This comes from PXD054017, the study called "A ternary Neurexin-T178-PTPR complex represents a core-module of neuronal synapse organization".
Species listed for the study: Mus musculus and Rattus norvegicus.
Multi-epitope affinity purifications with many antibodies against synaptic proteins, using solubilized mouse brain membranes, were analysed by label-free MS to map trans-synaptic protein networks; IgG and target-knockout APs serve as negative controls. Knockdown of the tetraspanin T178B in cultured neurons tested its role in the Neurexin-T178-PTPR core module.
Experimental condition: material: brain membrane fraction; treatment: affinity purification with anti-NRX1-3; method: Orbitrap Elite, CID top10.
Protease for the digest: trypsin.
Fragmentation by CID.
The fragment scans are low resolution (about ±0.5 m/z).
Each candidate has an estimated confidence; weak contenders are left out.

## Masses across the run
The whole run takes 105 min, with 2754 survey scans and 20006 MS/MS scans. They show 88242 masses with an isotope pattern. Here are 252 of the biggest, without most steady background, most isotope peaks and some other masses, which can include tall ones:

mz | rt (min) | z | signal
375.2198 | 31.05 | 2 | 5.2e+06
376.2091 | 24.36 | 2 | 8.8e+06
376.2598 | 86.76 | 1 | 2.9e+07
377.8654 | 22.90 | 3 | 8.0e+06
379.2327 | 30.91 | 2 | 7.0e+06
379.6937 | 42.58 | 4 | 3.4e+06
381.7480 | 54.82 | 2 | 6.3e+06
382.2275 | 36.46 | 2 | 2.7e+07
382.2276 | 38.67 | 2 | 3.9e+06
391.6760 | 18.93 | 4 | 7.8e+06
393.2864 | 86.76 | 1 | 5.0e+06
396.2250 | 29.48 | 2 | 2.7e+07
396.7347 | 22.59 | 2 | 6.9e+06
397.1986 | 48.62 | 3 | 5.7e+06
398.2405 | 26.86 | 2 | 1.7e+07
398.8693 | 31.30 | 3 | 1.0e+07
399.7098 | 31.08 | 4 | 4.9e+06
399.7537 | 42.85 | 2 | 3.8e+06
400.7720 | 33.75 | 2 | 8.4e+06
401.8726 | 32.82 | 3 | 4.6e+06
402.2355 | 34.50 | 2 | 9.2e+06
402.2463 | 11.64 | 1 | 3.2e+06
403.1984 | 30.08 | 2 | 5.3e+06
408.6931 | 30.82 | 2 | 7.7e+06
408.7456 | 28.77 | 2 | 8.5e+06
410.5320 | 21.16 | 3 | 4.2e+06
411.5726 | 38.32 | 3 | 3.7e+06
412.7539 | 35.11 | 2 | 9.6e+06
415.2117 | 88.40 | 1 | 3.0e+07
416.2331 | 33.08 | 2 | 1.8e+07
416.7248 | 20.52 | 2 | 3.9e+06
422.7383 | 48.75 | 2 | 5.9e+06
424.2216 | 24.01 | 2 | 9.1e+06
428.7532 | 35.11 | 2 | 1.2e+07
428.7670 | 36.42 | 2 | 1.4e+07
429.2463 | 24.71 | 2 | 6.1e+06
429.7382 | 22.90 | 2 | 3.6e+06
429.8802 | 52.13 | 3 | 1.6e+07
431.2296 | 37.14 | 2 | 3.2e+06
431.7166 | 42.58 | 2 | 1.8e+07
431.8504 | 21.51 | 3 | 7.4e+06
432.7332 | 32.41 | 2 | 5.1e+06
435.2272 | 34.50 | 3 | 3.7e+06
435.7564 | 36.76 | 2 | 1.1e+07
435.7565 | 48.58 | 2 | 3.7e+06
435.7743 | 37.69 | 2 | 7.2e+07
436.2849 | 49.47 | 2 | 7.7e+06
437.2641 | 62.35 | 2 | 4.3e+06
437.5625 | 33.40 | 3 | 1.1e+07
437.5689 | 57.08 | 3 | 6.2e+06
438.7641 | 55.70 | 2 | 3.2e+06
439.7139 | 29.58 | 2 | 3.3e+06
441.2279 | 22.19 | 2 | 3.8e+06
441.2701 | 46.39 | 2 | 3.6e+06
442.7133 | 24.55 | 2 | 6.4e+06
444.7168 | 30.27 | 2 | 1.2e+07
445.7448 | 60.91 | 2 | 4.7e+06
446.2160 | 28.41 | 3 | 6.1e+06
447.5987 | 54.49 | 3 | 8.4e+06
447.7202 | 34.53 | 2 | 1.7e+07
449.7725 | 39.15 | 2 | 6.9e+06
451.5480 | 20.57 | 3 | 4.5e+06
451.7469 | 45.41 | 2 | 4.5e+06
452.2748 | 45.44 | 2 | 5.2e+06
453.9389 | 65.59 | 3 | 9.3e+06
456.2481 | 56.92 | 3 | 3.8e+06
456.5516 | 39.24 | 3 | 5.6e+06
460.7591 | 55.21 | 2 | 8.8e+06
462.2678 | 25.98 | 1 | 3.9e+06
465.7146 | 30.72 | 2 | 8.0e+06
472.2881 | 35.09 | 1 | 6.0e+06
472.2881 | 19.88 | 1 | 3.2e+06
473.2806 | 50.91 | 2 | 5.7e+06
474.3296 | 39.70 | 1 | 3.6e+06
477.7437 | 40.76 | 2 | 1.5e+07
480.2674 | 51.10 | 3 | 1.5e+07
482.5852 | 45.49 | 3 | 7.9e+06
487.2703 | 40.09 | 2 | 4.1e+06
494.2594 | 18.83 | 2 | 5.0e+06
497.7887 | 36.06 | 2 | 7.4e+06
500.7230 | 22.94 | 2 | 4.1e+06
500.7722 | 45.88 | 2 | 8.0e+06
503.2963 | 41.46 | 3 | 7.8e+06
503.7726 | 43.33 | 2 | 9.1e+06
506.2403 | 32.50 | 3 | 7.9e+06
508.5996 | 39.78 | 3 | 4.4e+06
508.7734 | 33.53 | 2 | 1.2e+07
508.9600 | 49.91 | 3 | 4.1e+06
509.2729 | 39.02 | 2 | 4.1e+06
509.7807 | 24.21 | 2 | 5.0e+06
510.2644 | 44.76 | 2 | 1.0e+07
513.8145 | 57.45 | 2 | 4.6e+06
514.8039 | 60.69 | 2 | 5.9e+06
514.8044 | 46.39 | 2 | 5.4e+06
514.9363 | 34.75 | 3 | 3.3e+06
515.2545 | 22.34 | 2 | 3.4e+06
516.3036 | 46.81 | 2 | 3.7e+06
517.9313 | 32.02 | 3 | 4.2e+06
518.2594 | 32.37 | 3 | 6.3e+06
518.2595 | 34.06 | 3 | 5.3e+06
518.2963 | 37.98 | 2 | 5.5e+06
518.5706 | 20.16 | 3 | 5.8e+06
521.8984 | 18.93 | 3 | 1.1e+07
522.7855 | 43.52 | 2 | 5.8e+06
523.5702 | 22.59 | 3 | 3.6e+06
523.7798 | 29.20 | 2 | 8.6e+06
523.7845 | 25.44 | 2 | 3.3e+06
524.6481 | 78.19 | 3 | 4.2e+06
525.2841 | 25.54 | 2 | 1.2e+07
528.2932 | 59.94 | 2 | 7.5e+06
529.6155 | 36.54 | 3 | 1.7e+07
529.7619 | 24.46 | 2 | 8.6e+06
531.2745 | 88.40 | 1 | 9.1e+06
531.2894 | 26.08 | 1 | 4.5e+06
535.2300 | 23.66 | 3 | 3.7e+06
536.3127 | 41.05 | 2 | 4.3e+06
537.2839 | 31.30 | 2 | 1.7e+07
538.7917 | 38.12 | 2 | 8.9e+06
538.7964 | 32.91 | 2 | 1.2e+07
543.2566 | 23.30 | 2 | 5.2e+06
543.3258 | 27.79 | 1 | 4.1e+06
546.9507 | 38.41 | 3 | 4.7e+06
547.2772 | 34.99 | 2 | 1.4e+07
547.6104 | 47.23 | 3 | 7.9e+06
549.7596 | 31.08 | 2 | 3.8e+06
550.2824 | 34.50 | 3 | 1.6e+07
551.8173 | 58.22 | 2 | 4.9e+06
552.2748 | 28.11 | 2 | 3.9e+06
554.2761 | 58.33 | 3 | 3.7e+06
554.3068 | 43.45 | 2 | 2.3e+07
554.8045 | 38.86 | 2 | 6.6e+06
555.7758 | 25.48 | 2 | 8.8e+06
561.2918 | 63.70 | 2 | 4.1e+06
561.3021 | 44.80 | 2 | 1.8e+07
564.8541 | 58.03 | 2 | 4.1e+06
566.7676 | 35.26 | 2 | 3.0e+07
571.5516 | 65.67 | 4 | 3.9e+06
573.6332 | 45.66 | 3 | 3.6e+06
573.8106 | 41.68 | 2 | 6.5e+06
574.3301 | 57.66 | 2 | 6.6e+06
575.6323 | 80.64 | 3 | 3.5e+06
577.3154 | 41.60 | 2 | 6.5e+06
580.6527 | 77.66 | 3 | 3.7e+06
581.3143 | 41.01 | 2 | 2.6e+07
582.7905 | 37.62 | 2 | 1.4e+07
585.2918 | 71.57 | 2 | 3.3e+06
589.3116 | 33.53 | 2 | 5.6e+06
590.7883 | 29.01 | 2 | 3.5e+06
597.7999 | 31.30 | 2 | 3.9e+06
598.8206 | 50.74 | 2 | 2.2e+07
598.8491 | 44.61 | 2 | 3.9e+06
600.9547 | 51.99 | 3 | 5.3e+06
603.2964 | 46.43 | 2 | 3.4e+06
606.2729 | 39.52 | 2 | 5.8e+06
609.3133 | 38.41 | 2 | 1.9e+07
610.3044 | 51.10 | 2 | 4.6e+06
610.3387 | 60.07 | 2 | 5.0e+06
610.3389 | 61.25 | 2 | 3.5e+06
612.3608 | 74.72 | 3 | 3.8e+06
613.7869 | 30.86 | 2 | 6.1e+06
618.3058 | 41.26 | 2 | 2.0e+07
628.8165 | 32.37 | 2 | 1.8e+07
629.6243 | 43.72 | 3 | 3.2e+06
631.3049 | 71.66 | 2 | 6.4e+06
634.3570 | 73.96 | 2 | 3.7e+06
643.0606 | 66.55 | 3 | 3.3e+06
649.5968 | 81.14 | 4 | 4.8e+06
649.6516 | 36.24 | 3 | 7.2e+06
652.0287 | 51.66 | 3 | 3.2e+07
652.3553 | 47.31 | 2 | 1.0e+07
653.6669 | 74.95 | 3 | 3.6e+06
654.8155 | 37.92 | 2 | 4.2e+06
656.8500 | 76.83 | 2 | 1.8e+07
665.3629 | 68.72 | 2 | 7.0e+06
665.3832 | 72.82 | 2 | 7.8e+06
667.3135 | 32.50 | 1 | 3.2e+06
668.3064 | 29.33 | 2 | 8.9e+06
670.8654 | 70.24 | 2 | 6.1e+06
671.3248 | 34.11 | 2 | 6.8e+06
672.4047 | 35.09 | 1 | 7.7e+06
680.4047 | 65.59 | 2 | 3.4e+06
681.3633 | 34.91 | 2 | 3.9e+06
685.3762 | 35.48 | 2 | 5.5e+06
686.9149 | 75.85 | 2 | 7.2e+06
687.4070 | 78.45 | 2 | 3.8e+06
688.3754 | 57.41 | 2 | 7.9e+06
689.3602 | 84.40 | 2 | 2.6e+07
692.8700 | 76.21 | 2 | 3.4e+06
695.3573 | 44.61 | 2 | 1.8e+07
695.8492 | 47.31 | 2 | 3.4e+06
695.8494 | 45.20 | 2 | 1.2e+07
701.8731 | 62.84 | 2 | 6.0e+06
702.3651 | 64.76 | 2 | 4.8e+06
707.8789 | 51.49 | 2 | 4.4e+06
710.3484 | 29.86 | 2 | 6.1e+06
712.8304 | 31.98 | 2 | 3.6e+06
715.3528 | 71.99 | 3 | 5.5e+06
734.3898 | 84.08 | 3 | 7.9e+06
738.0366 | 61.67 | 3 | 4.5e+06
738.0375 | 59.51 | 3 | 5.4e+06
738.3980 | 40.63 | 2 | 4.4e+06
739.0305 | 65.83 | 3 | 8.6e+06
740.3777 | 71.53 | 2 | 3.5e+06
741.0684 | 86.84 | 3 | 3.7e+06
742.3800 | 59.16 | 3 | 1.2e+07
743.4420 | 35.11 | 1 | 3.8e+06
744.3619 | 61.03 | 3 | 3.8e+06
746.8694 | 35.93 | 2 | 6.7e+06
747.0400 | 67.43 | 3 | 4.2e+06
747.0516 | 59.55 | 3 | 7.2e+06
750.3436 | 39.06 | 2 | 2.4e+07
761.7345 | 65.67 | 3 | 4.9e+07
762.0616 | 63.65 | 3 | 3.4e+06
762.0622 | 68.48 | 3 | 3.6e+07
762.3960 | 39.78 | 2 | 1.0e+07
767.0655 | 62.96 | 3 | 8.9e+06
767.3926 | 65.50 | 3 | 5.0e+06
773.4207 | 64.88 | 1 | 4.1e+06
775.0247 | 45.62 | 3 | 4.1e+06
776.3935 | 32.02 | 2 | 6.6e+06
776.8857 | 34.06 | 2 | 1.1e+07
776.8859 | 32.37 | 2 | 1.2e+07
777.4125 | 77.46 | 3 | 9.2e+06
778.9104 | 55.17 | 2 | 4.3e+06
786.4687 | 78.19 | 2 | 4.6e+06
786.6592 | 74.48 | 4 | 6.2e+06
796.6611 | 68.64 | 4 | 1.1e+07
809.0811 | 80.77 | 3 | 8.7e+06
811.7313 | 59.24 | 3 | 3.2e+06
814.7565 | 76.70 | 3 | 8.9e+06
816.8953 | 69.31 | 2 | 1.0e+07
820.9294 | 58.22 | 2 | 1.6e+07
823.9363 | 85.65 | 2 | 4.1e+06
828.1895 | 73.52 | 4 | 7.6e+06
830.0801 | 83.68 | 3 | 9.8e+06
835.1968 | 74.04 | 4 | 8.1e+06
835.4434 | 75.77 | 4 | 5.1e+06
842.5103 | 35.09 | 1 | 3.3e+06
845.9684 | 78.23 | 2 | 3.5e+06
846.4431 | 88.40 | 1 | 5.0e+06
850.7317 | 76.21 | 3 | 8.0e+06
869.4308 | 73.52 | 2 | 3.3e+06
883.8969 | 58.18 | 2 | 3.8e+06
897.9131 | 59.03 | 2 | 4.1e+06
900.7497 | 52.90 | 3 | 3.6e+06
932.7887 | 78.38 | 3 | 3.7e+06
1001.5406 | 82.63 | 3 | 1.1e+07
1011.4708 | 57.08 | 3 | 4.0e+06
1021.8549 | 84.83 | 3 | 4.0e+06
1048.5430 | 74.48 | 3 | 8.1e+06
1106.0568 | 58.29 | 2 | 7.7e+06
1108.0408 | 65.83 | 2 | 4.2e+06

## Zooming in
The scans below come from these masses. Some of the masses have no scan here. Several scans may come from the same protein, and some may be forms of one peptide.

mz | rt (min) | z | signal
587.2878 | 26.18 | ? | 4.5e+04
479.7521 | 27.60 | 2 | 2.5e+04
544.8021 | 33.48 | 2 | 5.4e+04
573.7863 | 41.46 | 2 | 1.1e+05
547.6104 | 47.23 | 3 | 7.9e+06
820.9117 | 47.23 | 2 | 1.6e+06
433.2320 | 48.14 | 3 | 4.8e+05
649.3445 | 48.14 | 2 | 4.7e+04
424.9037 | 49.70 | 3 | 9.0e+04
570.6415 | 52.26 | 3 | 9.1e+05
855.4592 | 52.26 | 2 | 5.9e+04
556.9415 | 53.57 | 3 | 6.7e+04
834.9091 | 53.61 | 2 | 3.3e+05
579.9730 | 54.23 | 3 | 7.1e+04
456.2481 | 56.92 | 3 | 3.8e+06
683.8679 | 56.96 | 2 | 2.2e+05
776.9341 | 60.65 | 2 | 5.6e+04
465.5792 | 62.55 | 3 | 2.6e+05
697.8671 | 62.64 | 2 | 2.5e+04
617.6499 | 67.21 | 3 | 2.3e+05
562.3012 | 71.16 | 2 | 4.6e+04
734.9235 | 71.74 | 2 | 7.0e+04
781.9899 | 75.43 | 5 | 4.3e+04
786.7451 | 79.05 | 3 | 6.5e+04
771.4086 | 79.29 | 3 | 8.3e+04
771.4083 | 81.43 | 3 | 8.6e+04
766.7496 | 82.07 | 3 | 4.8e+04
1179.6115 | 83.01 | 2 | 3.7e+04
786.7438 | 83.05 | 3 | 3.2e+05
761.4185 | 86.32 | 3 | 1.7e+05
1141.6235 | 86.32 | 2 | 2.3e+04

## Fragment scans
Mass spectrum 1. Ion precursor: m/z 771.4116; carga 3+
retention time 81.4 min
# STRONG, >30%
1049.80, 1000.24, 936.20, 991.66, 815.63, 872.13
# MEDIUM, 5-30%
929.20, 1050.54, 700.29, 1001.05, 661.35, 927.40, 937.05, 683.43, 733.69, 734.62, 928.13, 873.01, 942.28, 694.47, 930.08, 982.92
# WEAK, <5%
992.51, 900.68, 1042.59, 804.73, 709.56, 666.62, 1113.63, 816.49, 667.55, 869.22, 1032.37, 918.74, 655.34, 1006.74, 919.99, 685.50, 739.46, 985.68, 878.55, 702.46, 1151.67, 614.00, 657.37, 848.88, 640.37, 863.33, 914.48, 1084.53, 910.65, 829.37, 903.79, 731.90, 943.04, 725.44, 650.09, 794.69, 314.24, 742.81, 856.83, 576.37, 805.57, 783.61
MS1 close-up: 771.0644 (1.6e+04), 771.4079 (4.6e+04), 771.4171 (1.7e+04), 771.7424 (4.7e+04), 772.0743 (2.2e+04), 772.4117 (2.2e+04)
Peptide matches:
#1 TLVQQLYTTLC[Carbamidomethyl]IE[Dehydrated]QHQLNK (prob. 0.75)
Protein: Calcium uniporter protein, mitochondrial (Mcu, Q3UMR5), if the peptide is right
Assignments:
* 1049.80 = y17^2
* 1000.24 = y16^2
* 936.20 = y15^2
* 991.66 = y8
* 815.63 = y13^2
* 872.13 = y14^2
* 700.29 = y17^3
* 661.35 = b11^2
* 927.40 = y15-18^2 or y15-17^2
* 683.43 = b6 or y11^2
* 733.69 = y12^2
* 992.51 = y8 iso1
* 878.55 = y7
* 1151.67 = y9
* 314.24 = b3
* 576.37 = y9^2

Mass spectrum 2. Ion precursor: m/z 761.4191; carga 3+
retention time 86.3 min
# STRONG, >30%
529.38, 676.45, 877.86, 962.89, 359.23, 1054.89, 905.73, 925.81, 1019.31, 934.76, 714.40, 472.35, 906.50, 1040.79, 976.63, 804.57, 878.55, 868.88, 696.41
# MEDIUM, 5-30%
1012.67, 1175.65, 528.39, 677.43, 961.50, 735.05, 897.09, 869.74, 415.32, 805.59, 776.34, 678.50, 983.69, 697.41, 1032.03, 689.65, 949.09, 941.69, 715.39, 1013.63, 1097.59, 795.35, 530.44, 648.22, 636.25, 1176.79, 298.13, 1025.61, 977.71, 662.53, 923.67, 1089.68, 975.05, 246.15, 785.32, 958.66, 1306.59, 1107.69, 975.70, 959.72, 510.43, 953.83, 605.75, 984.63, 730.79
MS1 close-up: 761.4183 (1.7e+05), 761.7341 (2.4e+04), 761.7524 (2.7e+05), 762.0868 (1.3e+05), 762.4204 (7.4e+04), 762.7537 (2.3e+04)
Peptide matches:
#1 TTLVLWGGLAYMATQFGILAR (prob. 0.99)
Protein: Calcium uniporter protein, mitochondrial (Mcu, Q3UMR5)
Assignments:
* 529.38 = y5
* 676.45 = y6
* 877.86 = y16^2 or b16^2
* 962.89 = b18^2
* 359.23 = y3
* 1054.89 = b20^2
* 905.73 = y8 or b17^2
* 1019.31 = b19^2
* 934.76 = y17^2
* 714.40 = b6
* 472.35 = y4
* 1040.79 = y19^2
* 976.63 = y9
* 804.57 = y7
* 696.41 = b6-18
* 1012.67 = b10
* 1175.65 = b11
* 528.39 = b5
* 677.43 = y6 iso1
* 897.09 = b17-18^2
* 415.32 = b4
* 805.59 = y7 iso1
* 697.41 = b6-18 iso1
* 689.65 = b13^2
* 941.69 = b9
* 715.39 = b6 iso1
* 1013.63 = b10 iso1
* 530.44 = y5 iso1
* 1176.79 = b11 iso1
* 298.13 = b3-18
* 977.71 = y9 iso1
* 662.53 = y12-18^2
* 975.05 = y18-18^2
* 246.15 = y2
* 785.32 = y15^2
* 958.66 = y9-18
* 1306.59 = b12
* 1107.69 = y10
* 510.43 = b5-18
* 730.79 = b14-18^2

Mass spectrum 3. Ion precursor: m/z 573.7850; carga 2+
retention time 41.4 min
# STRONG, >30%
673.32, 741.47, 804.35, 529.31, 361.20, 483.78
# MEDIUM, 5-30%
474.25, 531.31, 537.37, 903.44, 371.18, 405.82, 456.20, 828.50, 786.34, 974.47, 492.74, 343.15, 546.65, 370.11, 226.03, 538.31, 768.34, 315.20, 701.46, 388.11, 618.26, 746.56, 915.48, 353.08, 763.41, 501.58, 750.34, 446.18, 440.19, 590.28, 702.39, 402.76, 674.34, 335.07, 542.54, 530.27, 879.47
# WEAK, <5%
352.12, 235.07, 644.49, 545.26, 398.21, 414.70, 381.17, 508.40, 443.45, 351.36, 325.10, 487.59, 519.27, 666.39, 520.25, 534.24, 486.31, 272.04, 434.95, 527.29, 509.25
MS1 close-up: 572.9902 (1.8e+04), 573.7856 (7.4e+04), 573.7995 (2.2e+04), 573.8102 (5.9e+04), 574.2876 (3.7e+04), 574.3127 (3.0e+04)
Peptide matches: no confident match

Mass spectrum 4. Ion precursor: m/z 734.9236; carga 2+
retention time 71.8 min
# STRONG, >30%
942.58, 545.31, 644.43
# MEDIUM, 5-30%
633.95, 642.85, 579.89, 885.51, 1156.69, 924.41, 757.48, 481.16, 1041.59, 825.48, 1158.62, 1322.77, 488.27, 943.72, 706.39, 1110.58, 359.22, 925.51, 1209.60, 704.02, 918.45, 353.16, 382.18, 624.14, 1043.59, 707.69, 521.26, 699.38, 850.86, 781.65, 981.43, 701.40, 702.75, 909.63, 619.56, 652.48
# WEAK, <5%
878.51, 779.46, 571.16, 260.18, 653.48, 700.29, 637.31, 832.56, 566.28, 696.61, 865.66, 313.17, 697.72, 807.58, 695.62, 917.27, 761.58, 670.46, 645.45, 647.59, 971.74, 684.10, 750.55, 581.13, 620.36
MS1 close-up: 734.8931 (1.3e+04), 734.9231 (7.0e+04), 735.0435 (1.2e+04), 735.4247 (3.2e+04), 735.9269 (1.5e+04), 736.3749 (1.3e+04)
Peptide matches:
#1 ALQS[Formyl]VGQIVGEVLK (prob. 0.90)
Protein: 26S proteasome regulatory subunit 10B (Psmc6, P62334)
Assignments:
* 942.58 = y9
* 545.31 = y5
* 644.43 = y6
* 633.95 = y12-18^2
* 642.85 = y12^2
* 885.51 = y8
* 1156.69 = y11
* 924.41 = b9
* 757.48 = y7
* 1041.59 = y10
* 825.48 = b8
* 1322.77 = b13
* 488.27 = y4
* 943.72 = y9 iso1
* 1110.58 = b11
* 359.22 = y3
* 1209.60 = b12
* 521.26 = y10^2
* 699.38 = y13^2
* 981.43 = b10
* 260.18 = y2
* 566.28 = b6-18
* 313.17 = b3
* 645.45 = y6 iso1

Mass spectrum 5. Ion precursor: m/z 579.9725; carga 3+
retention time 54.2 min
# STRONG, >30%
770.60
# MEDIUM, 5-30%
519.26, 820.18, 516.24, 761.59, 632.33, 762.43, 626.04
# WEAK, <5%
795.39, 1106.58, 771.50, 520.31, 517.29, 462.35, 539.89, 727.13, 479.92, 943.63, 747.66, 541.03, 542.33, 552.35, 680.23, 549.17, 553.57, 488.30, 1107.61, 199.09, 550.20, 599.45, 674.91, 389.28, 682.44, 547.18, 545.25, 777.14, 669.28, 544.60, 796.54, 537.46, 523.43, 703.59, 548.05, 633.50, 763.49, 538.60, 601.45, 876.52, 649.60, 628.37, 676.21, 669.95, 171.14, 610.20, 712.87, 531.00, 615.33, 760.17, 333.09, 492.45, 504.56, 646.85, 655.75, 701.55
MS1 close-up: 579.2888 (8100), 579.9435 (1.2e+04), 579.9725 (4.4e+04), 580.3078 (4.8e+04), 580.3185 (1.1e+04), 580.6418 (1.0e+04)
Peptide matches:
#1 VVS[Formyl]SSIVDKYIGESAR (prob. 0.60)
#2 VVSS[Formyl]SIVDKYIGESAR (prob. 0.25)
These differ only in where the modification sits.
Protein: 26S proteasome regulatory subunit 10B (Psmc6, P62334)
Assignments under the best match:
* 770.60 = y14^2
* 519.26 = y5
* 632.33 = y6
* 626.04 = y11^2
* 795.39 = y7
* 1106.58 = b10
* 520.31 = y5 iso1
* 943.63 = b9
* 488.30 = b5
* 1107.61 = b10 iso1
* 199.09 = b2
* 682.44 = b7-18
* 669.28 = y12^2
* 796.54 = y7 iso1
* 633.50 = y6 iso1

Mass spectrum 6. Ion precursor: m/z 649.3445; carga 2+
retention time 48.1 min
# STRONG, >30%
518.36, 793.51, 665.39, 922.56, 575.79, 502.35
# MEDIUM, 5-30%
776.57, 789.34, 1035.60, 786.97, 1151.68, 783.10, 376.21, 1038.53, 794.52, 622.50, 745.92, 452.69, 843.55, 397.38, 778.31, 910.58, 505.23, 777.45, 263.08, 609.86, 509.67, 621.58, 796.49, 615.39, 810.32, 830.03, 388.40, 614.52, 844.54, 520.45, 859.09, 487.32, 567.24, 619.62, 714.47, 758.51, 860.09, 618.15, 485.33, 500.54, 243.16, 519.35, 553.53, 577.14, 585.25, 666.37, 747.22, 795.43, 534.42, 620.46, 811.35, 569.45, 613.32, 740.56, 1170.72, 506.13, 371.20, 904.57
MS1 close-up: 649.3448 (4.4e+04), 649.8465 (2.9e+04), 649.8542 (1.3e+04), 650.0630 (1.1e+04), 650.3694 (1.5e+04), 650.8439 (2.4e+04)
Peptide matches:
#1 FDLEKYNQLK (prob. 0.99)
Protein: Calcium uniporter protein, mitochondrial (Mcu, Q3UMR5)
Assignments:
* 518.36 = y8^2
* 793.51 = y6
* 665.39 = y5
* 922.56 = y7
* 575.79 = y9^2
* 502.35 = y4
* 1035.60 = y8
* 1151.68 = b9
* 376.21 = b3
* 1038.53 = b8
* 794.52 = y6 iso1
* 397.38 = y6^2
* 910.58 = b7
* 505.23 = b4
* 263.08 = b2
* 796.49 = b6
* 615.39 = b5-18
* 388.40 = y3
* 487.32 = b4-18
* 485.33 = y4-17
* 243.16 = y2-17
* 666.37 = y5 iso1
* 371.20 = y3-17
* 904.57 = y7-18

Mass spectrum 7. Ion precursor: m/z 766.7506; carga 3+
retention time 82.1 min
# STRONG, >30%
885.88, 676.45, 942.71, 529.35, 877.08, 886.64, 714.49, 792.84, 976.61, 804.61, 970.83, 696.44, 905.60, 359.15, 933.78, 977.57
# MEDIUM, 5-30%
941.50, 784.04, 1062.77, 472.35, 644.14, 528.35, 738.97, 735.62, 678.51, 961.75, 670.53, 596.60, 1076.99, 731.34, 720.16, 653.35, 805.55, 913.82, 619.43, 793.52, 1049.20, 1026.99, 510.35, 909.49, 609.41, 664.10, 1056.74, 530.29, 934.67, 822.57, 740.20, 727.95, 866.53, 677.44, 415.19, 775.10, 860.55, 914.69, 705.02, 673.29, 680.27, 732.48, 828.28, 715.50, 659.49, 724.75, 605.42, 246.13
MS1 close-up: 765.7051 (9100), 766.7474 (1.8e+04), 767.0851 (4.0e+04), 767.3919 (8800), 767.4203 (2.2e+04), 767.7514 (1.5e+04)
Compared with scan 2, the neutral mass is about 15.99 Da heavier. Shared peaks include scan 2's b9, y2, y3, y4, y5, y6, y7 and y9. Moved by the same mass, divided by the ion's charge: scan 2's b18^2 to 970.83, b19^2 to 1026.99, b20^2 to 1062.77, y15^2 to 792.84, y17^2 to 942.71.
Peptide matches:
#1 TTLVLWGGLAYM[Oxidation]ATQFGILAR (prob. 0.99)
Protein: Calcium uniporter protein, mitochondrial (Mcu, Q3UMR5)
Assignments:
* 885.88 = y16^2 or b16^2
* 676.45 = y6
* 942.71 = y17^2
* 529.35 = y5
* 714.49 = b6
* 792.84 = y15^2
* 976.61 = y9
* 804.61 = y7
* 970.83 = b18^2
* 696.44 = b6-18
* 905.60 = y8
* 359.15 = y3
* 977.57 = y9 iso1
* 941.50 = b9
* 1062.77 = b20^2
* 472.35 = y4
* 644.14 = y11^2
* 528.35 = b5
* 738.97 = b14-18^2
* 805.55 = y7 iso1
* 1026.99 = b19^2
* 510.35 = b5-18
* 530.29 = y5 iso1
* 677.44 = y6 iso1
* 415.19 = b4
* 715.50 = b6 iso1
* 246.13 = y2

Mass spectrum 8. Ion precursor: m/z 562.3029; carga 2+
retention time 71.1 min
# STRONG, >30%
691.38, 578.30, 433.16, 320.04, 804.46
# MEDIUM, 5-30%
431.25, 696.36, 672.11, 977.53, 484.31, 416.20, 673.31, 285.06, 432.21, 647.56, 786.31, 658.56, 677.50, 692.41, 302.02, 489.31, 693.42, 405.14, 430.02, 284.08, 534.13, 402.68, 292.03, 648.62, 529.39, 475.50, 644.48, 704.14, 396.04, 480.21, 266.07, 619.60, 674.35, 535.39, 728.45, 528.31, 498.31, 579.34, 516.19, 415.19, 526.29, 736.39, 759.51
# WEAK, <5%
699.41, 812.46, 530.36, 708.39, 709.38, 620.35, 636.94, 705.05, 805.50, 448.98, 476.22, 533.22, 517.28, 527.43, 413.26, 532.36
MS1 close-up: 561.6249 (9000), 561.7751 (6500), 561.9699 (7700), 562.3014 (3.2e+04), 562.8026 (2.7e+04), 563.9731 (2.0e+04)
Peptide matches:
#1 [Formyl]-QYLLFFHK (prob. 0.85)
Protein: Calcium uniporter protein, mitochondrial (Mcu, Q3UMR5)
Assignments:
* 691.38 = y5
* 578.30 = y4
* 433.16 = b3
* 320.04 = b2
* 804.46 = y6
* 431.25 = y3
* 977.53 = b7
* 484.31 = y7^2
* 416.20 = b3-17
* 692.41 = y5 iso1
* 302.02 = b2-18
* 489.31 = b7^2
* 405.14 = a3
* 284.08 = y2
* 402.68 = y6^2
* 292.03 = a2
* 266.07 = y2-18
* 528.31 = b4-18
* 579.34 = y4 iso1
* 415.19 = b3-18
* 812.46 = a6
* 805.50 = y6 iso1
* 413.26 = y3-18

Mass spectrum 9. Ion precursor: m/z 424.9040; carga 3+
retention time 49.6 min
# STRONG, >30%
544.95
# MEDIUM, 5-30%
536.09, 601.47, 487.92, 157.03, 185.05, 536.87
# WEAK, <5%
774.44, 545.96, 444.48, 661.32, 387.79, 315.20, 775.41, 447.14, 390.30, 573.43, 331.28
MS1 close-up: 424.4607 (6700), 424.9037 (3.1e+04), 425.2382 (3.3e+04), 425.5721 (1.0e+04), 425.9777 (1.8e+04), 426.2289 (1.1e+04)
Peptide matches:
#1 AKS[Formyl]ALEVVWNK (prob. 0.55)
#2 [Formyl]-AKSALEVVWNK (prob. 0.25)
#3 AK[Formyl]SALEVVWNK (prob. 0.05)
These differ only in where the modification sits.
Protein: Protein unc-13 homolog C (Unc13c, Q8K0T7)
Assignments under the best match:
* 601.47 = y10^2
* 774.44 = y6
* 444.48 = y7^2
* 387.79 = y6^2
* 315.20 = b3
* 775.41 = y6 iso1

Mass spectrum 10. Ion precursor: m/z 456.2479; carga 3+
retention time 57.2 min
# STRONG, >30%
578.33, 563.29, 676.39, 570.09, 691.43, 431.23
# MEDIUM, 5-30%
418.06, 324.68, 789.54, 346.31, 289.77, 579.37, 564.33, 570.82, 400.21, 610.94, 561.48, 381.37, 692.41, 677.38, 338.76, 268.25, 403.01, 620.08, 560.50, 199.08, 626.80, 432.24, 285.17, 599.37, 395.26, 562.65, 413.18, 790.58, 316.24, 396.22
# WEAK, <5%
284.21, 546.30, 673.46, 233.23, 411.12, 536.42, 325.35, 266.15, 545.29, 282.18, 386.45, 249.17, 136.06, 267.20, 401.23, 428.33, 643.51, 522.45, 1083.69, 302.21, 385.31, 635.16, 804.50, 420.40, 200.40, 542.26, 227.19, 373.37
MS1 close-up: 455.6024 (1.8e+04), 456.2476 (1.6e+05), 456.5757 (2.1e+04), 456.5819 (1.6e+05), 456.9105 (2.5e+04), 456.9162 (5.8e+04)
Compared with scan 8, the neutral mass is about 243.13 Da heavier. Shared peaks include that scan's y2, y3, y4, y5, y6 and y6^2. Shifted by that mass, divided by the ion's charge: that scan's b2 to 563.29 (b4 here), b3 to 676.39 (b5 here), b7^2 to 610.94 (b9^2 here).
Peptide matches:
#1 DRQYLLFFHK (prob. 0.99)
Protein: Calcium uniporter protein, mitochondrial (Mcu, Q3UMR5)
Assignments:
* 578.33 = y4
* 563.29 = b4
* 676.39 = b5
* 691.43 = y5
* 431.23 = y3
* 418.06 = y9^3
* 789.54 = b6
* 346.31 = y5^2
* 289.77 = y4^2
* 579.37 = y4 iso1
* 564.33 = b4 iso1
* 400.21 = b3
* 610.94 = b9^2
* 692.41 = y5 iso1
* 677.38 = b5 iso1
* 338.76 = b5^2
* 403.01 = y6^2
* 626.80 = y9^2
* 432.24 = y3 iso1
* 395.26 = b6^2
* 790.58 = b6 iso1
* 284.21 = y2
* 546.30 = b4-17
* 266.15 = y2-18
* 545.29 = b4-18
* 282.18 = b4^2
* 136.06 = immonium Y
* 401.23 = b3 iso1
* 1083.69 = b8
* 804.50 = y6
* 542.26 = b8^2

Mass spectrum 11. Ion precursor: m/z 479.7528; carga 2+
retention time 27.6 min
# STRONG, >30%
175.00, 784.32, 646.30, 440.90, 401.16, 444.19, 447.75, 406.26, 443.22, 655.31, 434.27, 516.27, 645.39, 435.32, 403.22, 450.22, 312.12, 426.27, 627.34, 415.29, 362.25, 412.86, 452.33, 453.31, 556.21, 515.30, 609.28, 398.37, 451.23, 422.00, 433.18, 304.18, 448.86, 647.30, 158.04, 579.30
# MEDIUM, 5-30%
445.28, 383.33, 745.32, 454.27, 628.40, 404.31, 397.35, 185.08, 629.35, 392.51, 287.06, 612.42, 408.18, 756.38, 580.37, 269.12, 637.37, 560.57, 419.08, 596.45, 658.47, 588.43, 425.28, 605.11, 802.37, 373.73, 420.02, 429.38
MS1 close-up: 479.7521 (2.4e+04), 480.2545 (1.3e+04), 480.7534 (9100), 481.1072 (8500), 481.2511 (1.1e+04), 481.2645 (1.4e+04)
Peptide matches:
#1 [Formyl]-ERELVER (prob. 0.85)
Protein: Calcium uniporter protein, mitochondrial (Mcu, Q3UMR5) (or a close relative)
Assignments:
* 175.00 = y1
* 784.32 = b6
* 401.16 = y6^2
* 443.22 = b3
* 655.31 = b5
* 516.27 = y4
* 645.39 = y5
* 403.22 = y3
* 556.21 = b4
* 304.18 = y2
* 158.04 = b1
* 287.06 = y2-17
* 756.38 = a6
* 637.37 = b5-18

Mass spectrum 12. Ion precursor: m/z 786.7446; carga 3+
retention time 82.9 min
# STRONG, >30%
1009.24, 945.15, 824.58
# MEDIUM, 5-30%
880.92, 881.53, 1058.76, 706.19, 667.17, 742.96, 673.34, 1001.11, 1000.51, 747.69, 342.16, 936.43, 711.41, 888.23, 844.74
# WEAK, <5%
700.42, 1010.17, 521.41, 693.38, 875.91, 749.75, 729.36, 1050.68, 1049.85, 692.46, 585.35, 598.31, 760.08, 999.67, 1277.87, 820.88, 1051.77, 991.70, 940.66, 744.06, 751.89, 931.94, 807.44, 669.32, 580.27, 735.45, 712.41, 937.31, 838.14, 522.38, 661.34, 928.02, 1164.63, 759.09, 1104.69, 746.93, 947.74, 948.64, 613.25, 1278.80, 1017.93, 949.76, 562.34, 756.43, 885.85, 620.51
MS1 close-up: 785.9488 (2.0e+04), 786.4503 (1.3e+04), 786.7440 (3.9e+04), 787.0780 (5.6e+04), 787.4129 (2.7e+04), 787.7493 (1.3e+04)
Peptide matches:
#1 [Formyl]-TLVQQLYTTLC[Carbamidomethyl]IEQHQLNK (prob. 0.70)
#2 T[Formyl]LVQQLYTTLC[Carbamidomethyl]IEQHQLNK (prob. 0.15)
These differ only in where the modification sits.
Protein: Calcium uniporter protein, mitochondrial (Mcu, Q3UMR5)
Assignments under the best match:
* 1009.24 = y16^2
* 945.15 = y15^2
* 824.58 = y13^2
* 880.92 = y14^2
* 1058.76 = y17^2
* 706.19 = y17^3
* 667.17 = y16-18^3 or b11-17^2
* 742.96 = y12^2
* 673.34 = y16^3
* 342.16 = b3
* 711.41 = b6
* 693.38 = b6-18
* 692.46 = y11^2
* 585.35 = y9^2
* 598.31 = b5
* 580.27 = b5-18
* 712.41 = b6 iso1

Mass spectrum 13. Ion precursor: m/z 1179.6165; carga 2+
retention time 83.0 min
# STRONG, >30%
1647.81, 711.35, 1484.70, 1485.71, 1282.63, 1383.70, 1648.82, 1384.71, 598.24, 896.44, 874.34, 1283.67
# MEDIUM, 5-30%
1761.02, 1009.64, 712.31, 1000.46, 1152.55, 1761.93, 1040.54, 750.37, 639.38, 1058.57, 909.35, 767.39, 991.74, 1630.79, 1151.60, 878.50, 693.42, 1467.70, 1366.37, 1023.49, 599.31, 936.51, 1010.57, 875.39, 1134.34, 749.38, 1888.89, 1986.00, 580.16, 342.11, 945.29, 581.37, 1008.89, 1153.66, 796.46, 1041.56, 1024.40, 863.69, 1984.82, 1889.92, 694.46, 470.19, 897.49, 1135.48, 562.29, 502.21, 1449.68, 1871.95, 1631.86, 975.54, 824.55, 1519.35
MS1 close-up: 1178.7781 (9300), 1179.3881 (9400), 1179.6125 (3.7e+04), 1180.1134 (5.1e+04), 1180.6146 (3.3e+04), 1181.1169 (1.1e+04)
Peptide matches:
#1 [Formyl]-TLVQQLYTTLC[Carbamidomethyl]IEQHQLNK (prob. 0.50)
#2 T[Formyl]LVQQLYTTLC[Carbamidomethyl]IEQHQLNK (prob. 0.35)
These differ only in where the modification sits.
Protein: Calcium uniporter protein, mitochondrial (Mcu, Q3UMR5)
Assignments under the best match:
* 1647.81 = y13
* 711.35 = b6
* 1484.70 = y12
* 1485.71 = y12 iso1
* 1282.63 = y10
* 1383.70 = y11
* 1648.82 = y13 iso1
* 1384.71 = y11 iso1
* 598.24 = b5
* 896.44 = y7
* 874.34 = b7
* 1283.67 = y10 iso1
* 1761.02 = y14
* 1009.64 = y8
* 712.31 = b6 iso1
* 1152.55 = y9-17
* 1761.93 = y14 iso1
* 750.37 = y6-17
* 639.38 = y5
* 1058.57 = b9-18 or y17^2
* 767.39 = y6
* 1630.79 = y13-17
* 1151.60 = y9-18
* 878.50 = y7-18
* 693.42 = b6-18
* 1467.70 = y12-17
* 599.31 = b5 iso1
* 1010.57 = y8 iso1
* 875.39 = b7 iso1
* 749.38 = y6-18
* 1888.89 = y15
* 1986.00 = b16 iso1
* 580.16 = b5-18
* 342.11 = b3
* 945.29 = y15^2
* 1008.89 = y16^2
* 1153.66 = y9-17 iso1
* 1984.82 = b16
* 1889.92 = y15 iso1
* 470.19 = b4
* 897.49 = y7 iso1
* 502.21 = y4
* 1871.95 = y15-17
* 1631.86 = y13-17 iso1
* 975.54 = b8
* 824.55 = y13^2

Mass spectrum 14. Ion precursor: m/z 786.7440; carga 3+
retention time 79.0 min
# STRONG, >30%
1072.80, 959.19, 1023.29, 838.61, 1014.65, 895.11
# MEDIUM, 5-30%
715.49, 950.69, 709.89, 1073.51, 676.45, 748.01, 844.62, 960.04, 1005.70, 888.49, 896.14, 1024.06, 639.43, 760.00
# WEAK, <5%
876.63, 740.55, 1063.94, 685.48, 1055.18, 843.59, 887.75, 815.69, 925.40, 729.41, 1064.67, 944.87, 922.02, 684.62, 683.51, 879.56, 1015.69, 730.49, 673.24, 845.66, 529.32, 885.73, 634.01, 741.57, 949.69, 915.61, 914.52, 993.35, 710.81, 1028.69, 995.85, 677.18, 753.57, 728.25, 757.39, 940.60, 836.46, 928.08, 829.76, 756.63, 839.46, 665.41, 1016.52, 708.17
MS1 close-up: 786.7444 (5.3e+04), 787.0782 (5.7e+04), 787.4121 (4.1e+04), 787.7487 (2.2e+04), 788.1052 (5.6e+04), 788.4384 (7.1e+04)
Peptide matches:
#1 TLVQQLYT[Formyl]TLC[Carbamidomethyl]IEQHQLNK (prob. 0.45)
#2 TLVQQLYTT[Formyl]LC[Carbamidomethyl]IEQHQLNK (prob. 0.45)
These differ only in where the modification sits.
Protein: Calcium uniporter protein, mitochondrial (Mcu, Q3UMR5)
Assignments under the best match:
* 1072.80 = y17^2
* 959.19 = y15^2
* 1023.29 = y16^2
* 838.61 = y13^2
* 895.11 = y14^2
* 715.49 = y17^3
* 676.45 = y16-18^3
* 748.01 = y12-18^2
* 639.43 = y5

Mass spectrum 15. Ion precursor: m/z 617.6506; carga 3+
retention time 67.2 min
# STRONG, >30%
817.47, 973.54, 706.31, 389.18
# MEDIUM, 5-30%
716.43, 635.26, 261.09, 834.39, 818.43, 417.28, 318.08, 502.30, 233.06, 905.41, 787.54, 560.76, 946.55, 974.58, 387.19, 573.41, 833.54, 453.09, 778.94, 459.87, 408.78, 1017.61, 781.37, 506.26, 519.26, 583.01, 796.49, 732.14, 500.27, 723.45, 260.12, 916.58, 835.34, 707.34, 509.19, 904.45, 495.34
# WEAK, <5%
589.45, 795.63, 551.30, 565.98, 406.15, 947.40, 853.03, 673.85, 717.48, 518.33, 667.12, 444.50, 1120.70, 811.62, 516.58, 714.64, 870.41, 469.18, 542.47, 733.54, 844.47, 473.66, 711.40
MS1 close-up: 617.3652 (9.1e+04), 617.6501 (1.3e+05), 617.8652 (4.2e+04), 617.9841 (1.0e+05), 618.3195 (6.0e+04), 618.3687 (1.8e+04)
Peptide matches:
#1 YNQLKDAIAQAEMDLK (prob. 0.99)
Protein: Calcium uniporter protein, mitochondrial (Mcu, Q3UMR5)
Assignments:
* 706.31 = y6
* 389.18 = b3-17
* 635.26 = y5
* 261.09 = b2-17
* 834.39 = y7
* 417.28 = b7^2
* 318.08 = y5^2
* 502.30 = b4-17
* 905.41 = y8
* 787.54 = y14^2 or b14-18^2
* 946.55 = b8
* 573.41 = b10^2
* 833.54 = b7
* 453.09 = y8^2
* 1017.61 = b9
* 506.26 = y4
* 519.26 = b4
* 796.49 = b14^2
* 723.45 = y13^2
* 835.34 = y7 iso1
* 707.34 = y6 iso1
* 406.15 = b3
* 947.40 = b8 iso1
* 853.03 = b15^2
* 473.66 = b8^2

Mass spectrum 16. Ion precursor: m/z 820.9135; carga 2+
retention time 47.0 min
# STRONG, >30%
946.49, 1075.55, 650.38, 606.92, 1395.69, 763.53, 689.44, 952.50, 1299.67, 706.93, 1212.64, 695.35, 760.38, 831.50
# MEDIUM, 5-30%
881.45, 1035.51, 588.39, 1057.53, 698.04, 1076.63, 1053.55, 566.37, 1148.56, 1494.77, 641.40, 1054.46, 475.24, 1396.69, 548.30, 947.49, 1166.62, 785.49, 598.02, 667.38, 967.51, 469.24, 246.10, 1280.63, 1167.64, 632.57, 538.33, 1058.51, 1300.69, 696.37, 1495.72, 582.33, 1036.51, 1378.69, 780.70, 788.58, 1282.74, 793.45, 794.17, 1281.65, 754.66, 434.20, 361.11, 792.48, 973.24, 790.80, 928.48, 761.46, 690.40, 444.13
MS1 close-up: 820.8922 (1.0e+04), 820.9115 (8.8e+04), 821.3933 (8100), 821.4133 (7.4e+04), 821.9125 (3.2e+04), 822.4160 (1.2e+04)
Peptide matches:
#1 DLLSHEDAATLNDVK (prob. 0.99)
Protein: Calcium uniporter protein, mitochondrial (Mcu, Q3UMR5)
Assignments:
* 946.49 = y9
* 1075.55 = y10
* 650.38 = y12^2
* 606.92 = y11^2
* 1395.69 = b13
* 763.53 = y14^2
* 689.44 = y6
* 952.50 = b9
* 1299.67 = y12
* 706.93 = y13^2
* 1212.64 = y11
* 695.35 = b6
* 760.38 = y7
* 831.50 = y8
* 881.45 = b8
* 1035.51 = b10-18
* 588.39 = y5
* 1057.53 = y10-18
* 1076.63 = y10 iso1
* 1053.55 = b10
* 566.37 = b5
* 1148.56 = b11-18
* 1494.77 = b14
* 475.24 = y4
* 1396.69 = b13 iso1
* 548.30 = b5-18
* 947.49 = y9 iso1
* 1166.62 = b11
* 598.02 = y11-18^2
* 667.38 = a6
* 246.10 = y2
* 1280.63 = b12
* 1167.64 = b11 iso1
* 538.33 = a5 or y10^2
* 1300.69 = y12 iso1
* 696.37 = b6 iso1
* 1495.72 = b14 iso1
* 1036.51 = b10-18 iso1
* 1378.69 = b13-17
* 1282.74 = y12-17
* 754.66 = y14-18^2
* 361.11 = y3
* 792.48 = b7-18
* 928.48 = y9-18
* 761.46 = y7 iso1
* 690.40 = y6 iso1

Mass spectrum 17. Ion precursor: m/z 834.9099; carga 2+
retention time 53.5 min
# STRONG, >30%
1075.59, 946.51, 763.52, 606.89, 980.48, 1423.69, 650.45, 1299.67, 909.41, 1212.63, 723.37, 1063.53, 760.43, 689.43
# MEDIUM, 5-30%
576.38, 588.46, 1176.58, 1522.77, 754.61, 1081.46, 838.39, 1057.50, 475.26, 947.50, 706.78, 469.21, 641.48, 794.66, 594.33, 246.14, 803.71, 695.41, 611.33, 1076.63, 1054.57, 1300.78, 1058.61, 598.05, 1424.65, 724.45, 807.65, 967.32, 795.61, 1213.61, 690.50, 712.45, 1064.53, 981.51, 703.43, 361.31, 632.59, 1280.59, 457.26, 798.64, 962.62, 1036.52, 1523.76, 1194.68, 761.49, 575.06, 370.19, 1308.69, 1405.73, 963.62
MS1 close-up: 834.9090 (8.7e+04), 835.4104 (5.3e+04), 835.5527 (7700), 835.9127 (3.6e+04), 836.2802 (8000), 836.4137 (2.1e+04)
Against scan 16, this peptide measures about 27.99 Da heavier. Shared peaks include that scan's y7, y9, y10, y11, y11^2, y12, y12^2 and y14^2. Moved by the same mass: that scan's b5 to 594.33, b6 to 723.37, b8 to 909.41, b9 to 980.48, b10 to 1081.46.
Peptide matches:
#1 [Formyl]-DLLSHEDAATLNDVK (prob. 0.85)
Protein: Calcium uniporter protein, mitochondrial (Mcu, Q3UMR5)
Assignments:
* 1075.59 = y10
* 946.51 = y9
* 763.52 = y14^2
* 606.89 = y11^2
* 980.48 = b9
* 1423.69 = b13
* 650.45 = y12^2
* 1299.67 = y12
* 909.41 = b8
* 1212.63 = y11
* 723.37 = b6
* 1063.53 = b10-18
* 760.43 = y7
* 689.43 = y6
* 576.38 = b5-18
* 588.46 = y5
* 1176.58 = b11-18
* 1522.77 = b14
* 754.61 = y14-18^2
* 1081.46 = b10
* 838.39 = b7
* 1057.50 = y10-18
* 475.26 = y4
* 947.50 = y9 iso1
* 641.48 = y12-18^2
* 594.33 = b5
* 246.14 = y2
* 695.41 = a6
* 1076.63 = y10 iso1
* 1300.78 = y12 iso1
* 1058.61 = y10-18 iso1
* 598.05 = b11^2 or y11-18^2
* 1424.65 = b13 iso1
* 724.45 = b6 iso1
* 1213.61 = y11 iso1
* 690.50 = y6 iso1
* 712.45 = b13^2
* 1064.53 = b10-18 iso1
* 981.51 = b9 iso1
* 361.31 = y3
* 457.26 = b4
* 962.62 = b9-18
* 1523.76 = b14 iso1
* 761.49 = y7 iso1
* 370.19 = b3
* 1308.69 = b12
* 1405.73 = b13-18

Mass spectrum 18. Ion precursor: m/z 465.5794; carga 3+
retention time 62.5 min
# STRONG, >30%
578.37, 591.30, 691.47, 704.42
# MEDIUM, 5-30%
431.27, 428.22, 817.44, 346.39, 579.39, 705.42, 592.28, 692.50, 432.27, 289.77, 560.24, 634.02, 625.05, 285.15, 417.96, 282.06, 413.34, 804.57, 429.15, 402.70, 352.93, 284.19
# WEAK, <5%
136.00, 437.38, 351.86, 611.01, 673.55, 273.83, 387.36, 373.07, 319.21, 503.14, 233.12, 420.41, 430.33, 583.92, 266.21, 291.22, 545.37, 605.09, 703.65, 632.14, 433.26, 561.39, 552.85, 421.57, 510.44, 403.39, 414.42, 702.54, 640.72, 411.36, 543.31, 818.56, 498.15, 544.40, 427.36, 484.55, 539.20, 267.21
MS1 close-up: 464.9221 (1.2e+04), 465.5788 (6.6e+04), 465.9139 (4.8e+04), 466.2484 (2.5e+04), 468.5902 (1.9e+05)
Compared with scan 10, the neutral mass is about 27.99 Da heavier. The peaks in common include that scan's y2, y3, y4, y4^2, y5, y5^2, y6 and y9^3. Moved by the same mass, divided by the ion's charge: that scan's b3 to 428.22, b4 to 591.30, b5 to 704.42, b6 to 817.44, b9^2 to 625.05.
Peptide matches:
#1 [Formyl]-DRQYLLFFHK (prob. 0.85)
Protein: Calcium uniporter protein, mitochondrial (Mcu, Q3UMR5)
Assignments:
* 578.37 = y4
* 591.30 = b4
* 691.47 = y5
* 704.42 = b5
* 431.27 = y3
* 428.22 = b3
* 817.44 = b6
* 346.39 = y5^2
* 579.39 = y4 iso1
* 705.42 = b5 iso1
* 592.28 = b4 iso1
* 692.50 = y5 iso1
* 432.27 = y3 iso1
* 289.77 = y4^2
* 625.05 = b9^2
* 417.96 = y9^3
* 804.57 = y6
* 429.15 = b3 iso1
* 284.19 = y2
* 266.21 = y2-18
* 818.56 = b6 iso1

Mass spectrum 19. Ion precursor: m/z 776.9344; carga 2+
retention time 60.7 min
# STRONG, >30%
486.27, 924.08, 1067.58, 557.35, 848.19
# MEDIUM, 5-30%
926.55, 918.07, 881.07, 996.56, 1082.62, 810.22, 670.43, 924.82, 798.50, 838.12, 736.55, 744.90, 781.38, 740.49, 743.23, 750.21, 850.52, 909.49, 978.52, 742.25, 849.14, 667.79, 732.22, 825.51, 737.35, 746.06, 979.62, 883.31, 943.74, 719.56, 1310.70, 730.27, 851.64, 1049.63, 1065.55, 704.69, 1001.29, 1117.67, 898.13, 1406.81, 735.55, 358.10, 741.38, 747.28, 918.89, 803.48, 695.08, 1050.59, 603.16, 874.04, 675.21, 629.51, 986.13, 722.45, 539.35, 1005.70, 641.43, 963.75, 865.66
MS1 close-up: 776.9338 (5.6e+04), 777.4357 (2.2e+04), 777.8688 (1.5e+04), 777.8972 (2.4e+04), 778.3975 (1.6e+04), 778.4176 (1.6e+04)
Peptide matches:
#1 LEDLK[Formyl]QQLAPLEK (prob. 0.90)
Protein: Calcium uniporter protein, mitochondrial (Mcu, Q3UMR5)
Assignments:
* 486.27 = y4
* 1067.58 = b9
* 557.35 = y5
* 926.55 = y8
* 996.56 = b8
* 1082.62 = y9
* 670.43 = y6
* 798.50 = y7
* 909.49 = y8-17
* 978.52 = b8-18
* 1310.70 = y11
* 1049.63 = b9-18
* 1406.81 = b12
* 358.10 = b3
* 539.35 = y5-18

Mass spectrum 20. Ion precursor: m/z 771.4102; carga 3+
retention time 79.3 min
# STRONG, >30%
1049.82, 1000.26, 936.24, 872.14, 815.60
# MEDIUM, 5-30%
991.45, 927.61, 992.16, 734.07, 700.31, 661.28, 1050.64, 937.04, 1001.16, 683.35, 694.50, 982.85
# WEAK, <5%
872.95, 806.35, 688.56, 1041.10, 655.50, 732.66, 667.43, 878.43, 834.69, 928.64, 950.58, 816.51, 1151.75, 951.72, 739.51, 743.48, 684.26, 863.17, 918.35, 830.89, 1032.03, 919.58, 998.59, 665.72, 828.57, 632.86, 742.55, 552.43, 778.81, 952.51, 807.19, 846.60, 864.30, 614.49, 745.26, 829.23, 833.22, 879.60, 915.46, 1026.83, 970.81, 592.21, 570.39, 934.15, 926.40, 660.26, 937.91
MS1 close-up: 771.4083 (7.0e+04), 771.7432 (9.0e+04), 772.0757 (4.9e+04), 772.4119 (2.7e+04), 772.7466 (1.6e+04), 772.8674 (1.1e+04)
Peptide matches:
#1 TLVQQLYTTLC[Carbamidomethyl]IE[Dehydrated]QHQLNK (prob. 0.80)
Protein: Calcium uniporter protein, mitochondrial (Mcu, Q3UMR5), if the peptide is right
Assignments:
* 1049.82 = y17^2
* 1000.26 = y16^2
* 936.24 = y15^2
* 872.14 = y14^2
* 815.60 = y13^2
* 991.45 = y8
* 734.07 = y12^2
* 700.31 = y17^3
* 661.28 = b11^2
* 878.43 = y7
* 632.86 = y10^2
* 879.60 = y7 iso1

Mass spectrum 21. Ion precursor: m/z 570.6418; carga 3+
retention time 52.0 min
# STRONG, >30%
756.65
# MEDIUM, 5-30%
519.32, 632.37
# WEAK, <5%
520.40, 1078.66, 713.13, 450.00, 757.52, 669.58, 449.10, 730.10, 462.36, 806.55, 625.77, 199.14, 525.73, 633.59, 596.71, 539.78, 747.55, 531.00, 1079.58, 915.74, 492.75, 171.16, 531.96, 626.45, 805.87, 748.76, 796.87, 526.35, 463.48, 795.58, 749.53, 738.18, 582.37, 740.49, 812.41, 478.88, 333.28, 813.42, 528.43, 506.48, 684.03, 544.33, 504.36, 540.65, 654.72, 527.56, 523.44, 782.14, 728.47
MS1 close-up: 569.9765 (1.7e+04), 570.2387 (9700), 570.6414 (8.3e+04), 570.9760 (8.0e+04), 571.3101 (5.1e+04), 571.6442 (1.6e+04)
Peptide matches:
#1 VVSSSIVDKYIGESAR (prob. 0.99)
Protein: 26S proteasome regulatory subunit 10B (Psmc6, P62334)
Assignments:
* 756.65 = y14^2
* 519.32 = y5
* 632.37 = y6
* 520.40 = y5 iso1
* 1078.66 = b10
* 713.13 = y13^2
* 669.58 = y12^2
* 625.77 = y11^2
* 199.14 = b2
* 539.78 = b10^2
* 747.55 = y14-18^2
* 531.00 = b10-18^2
* 1079.58 = b10 iso1
* 171.16 = a2

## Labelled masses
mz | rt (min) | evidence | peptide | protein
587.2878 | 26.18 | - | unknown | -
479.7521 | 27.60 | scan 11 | [Formyl]-ERELVER | Mcu (or a close relative)
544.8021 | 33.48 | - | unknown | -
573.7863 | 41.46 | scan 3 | unknown | -
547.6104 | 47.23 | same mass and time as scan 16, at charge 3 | DLLSHEDAATLNDVK | Mcu
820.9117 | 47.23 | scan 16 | DLLSHEDAATLNDVK | Mcu
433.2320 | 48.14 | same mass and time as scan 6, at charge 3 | FDLEKYNQLK | Mcu
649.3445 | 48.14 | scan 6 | FDLEKYNQLK | Mcu
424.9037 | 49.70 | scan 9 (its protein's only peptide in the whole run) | AKS[Formyl]ALEVVWNK (site uncertain) | Unc13c (rests on one peptide)
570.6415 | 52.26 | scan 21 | VVSSSIVDKYIGESAR | Psmc6
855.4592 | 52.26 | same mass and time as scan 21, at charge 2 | VVSSSIVDKYIGESAR | Psmc6
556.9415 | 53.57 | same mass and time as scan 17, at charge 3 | [Formyl]-DLLSHEDAATLNDVK | Mcu
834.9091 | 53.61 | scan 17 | [Formyl]-DLLSHEDAATLNDVK | Mcu
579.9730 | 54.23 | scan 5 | VVS[Formyl]SSIVDKYIGESAR (site uncertain) | Psmc6
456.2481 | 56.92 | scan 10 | DRQYLLFFHK | Mcu
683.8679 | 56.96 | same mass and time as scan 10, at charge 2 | DRQYLLFFHK | Mcu
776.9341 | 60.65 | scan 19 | LEDLK[Formyl]QQLAPLEK | Mcu
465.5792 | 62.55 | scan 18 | [Formyl]-DRQYLLFFHK | Mcu
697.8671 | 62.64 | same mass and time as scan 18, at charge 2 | [Formyl]-DRQYLLFFHK | Mcu
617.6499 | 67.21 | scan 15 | YNQLKDAIAQAEMDLK | Mcu
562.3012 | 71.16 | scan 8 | [Formyl]-QYLLFFHK | Mcu
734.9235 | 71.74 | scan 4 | ALQS[Formyl]VGQIVGEVLK | Psmc6
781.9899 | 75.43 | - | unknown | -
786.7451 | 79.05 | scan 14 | TLVQQLYT[Formyl]TLC[Carbamidomethyl]IEQHQLNK (site uncertain) | Mcu
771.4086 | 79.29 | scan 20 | TLVQQLYTTLC[Carbamidomethyl]IE[Dehydrated]QHQLNK (uncertain) | Mcu, if the peptide is right
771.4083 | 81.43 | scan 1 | TLVQQLYTTLC[Carbamidomethyl]IE[Dehydrated]QHQLNK (uncertain) | Mcu, if the peptide is right
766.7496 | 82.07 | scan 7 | TTLVLWGGLAYM[Oxidation]ATQFGILAR | Mcu
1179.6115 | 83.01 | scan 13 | [Formyl]-TLVQQLYTTLC[Carbamidomethyl]IEQHQLNK (site uncertain) | Mcu
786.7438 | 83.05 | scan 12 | [Formyl]-TLVQQLYTTLC[Carbamidomethyl]IEQHQLNK (site uncertain) | Mcu
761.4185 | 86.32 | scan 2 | TTLVLWGGLAYMATQFGILAR | Mcu
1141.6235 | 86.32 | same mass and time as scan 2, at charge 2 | TTLVLWGGLAYMATQFGILAR | Mcu

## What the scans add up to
- Scans 2, 6, 7, 8, 10, 11, 12, 13, 14, 15, 16, 17, 18 and 19: 9 peptides of Calcium uniporter protein, mitochondrial (Mcu, Q3UMR5). These scans cover residues 165-218, 231-251, 295-304 and 311-331 of its 350 residues. 1 of the peptides could also come from a close relative. Scans 1 and 20 may belong here too.
- Scans 4, 5 and 21: 2 peptides of 26S proteasome regulatory subunit 10B (Psmc6, P62334). These scans cover residues 49-62 and 198-213 of its 389 residues.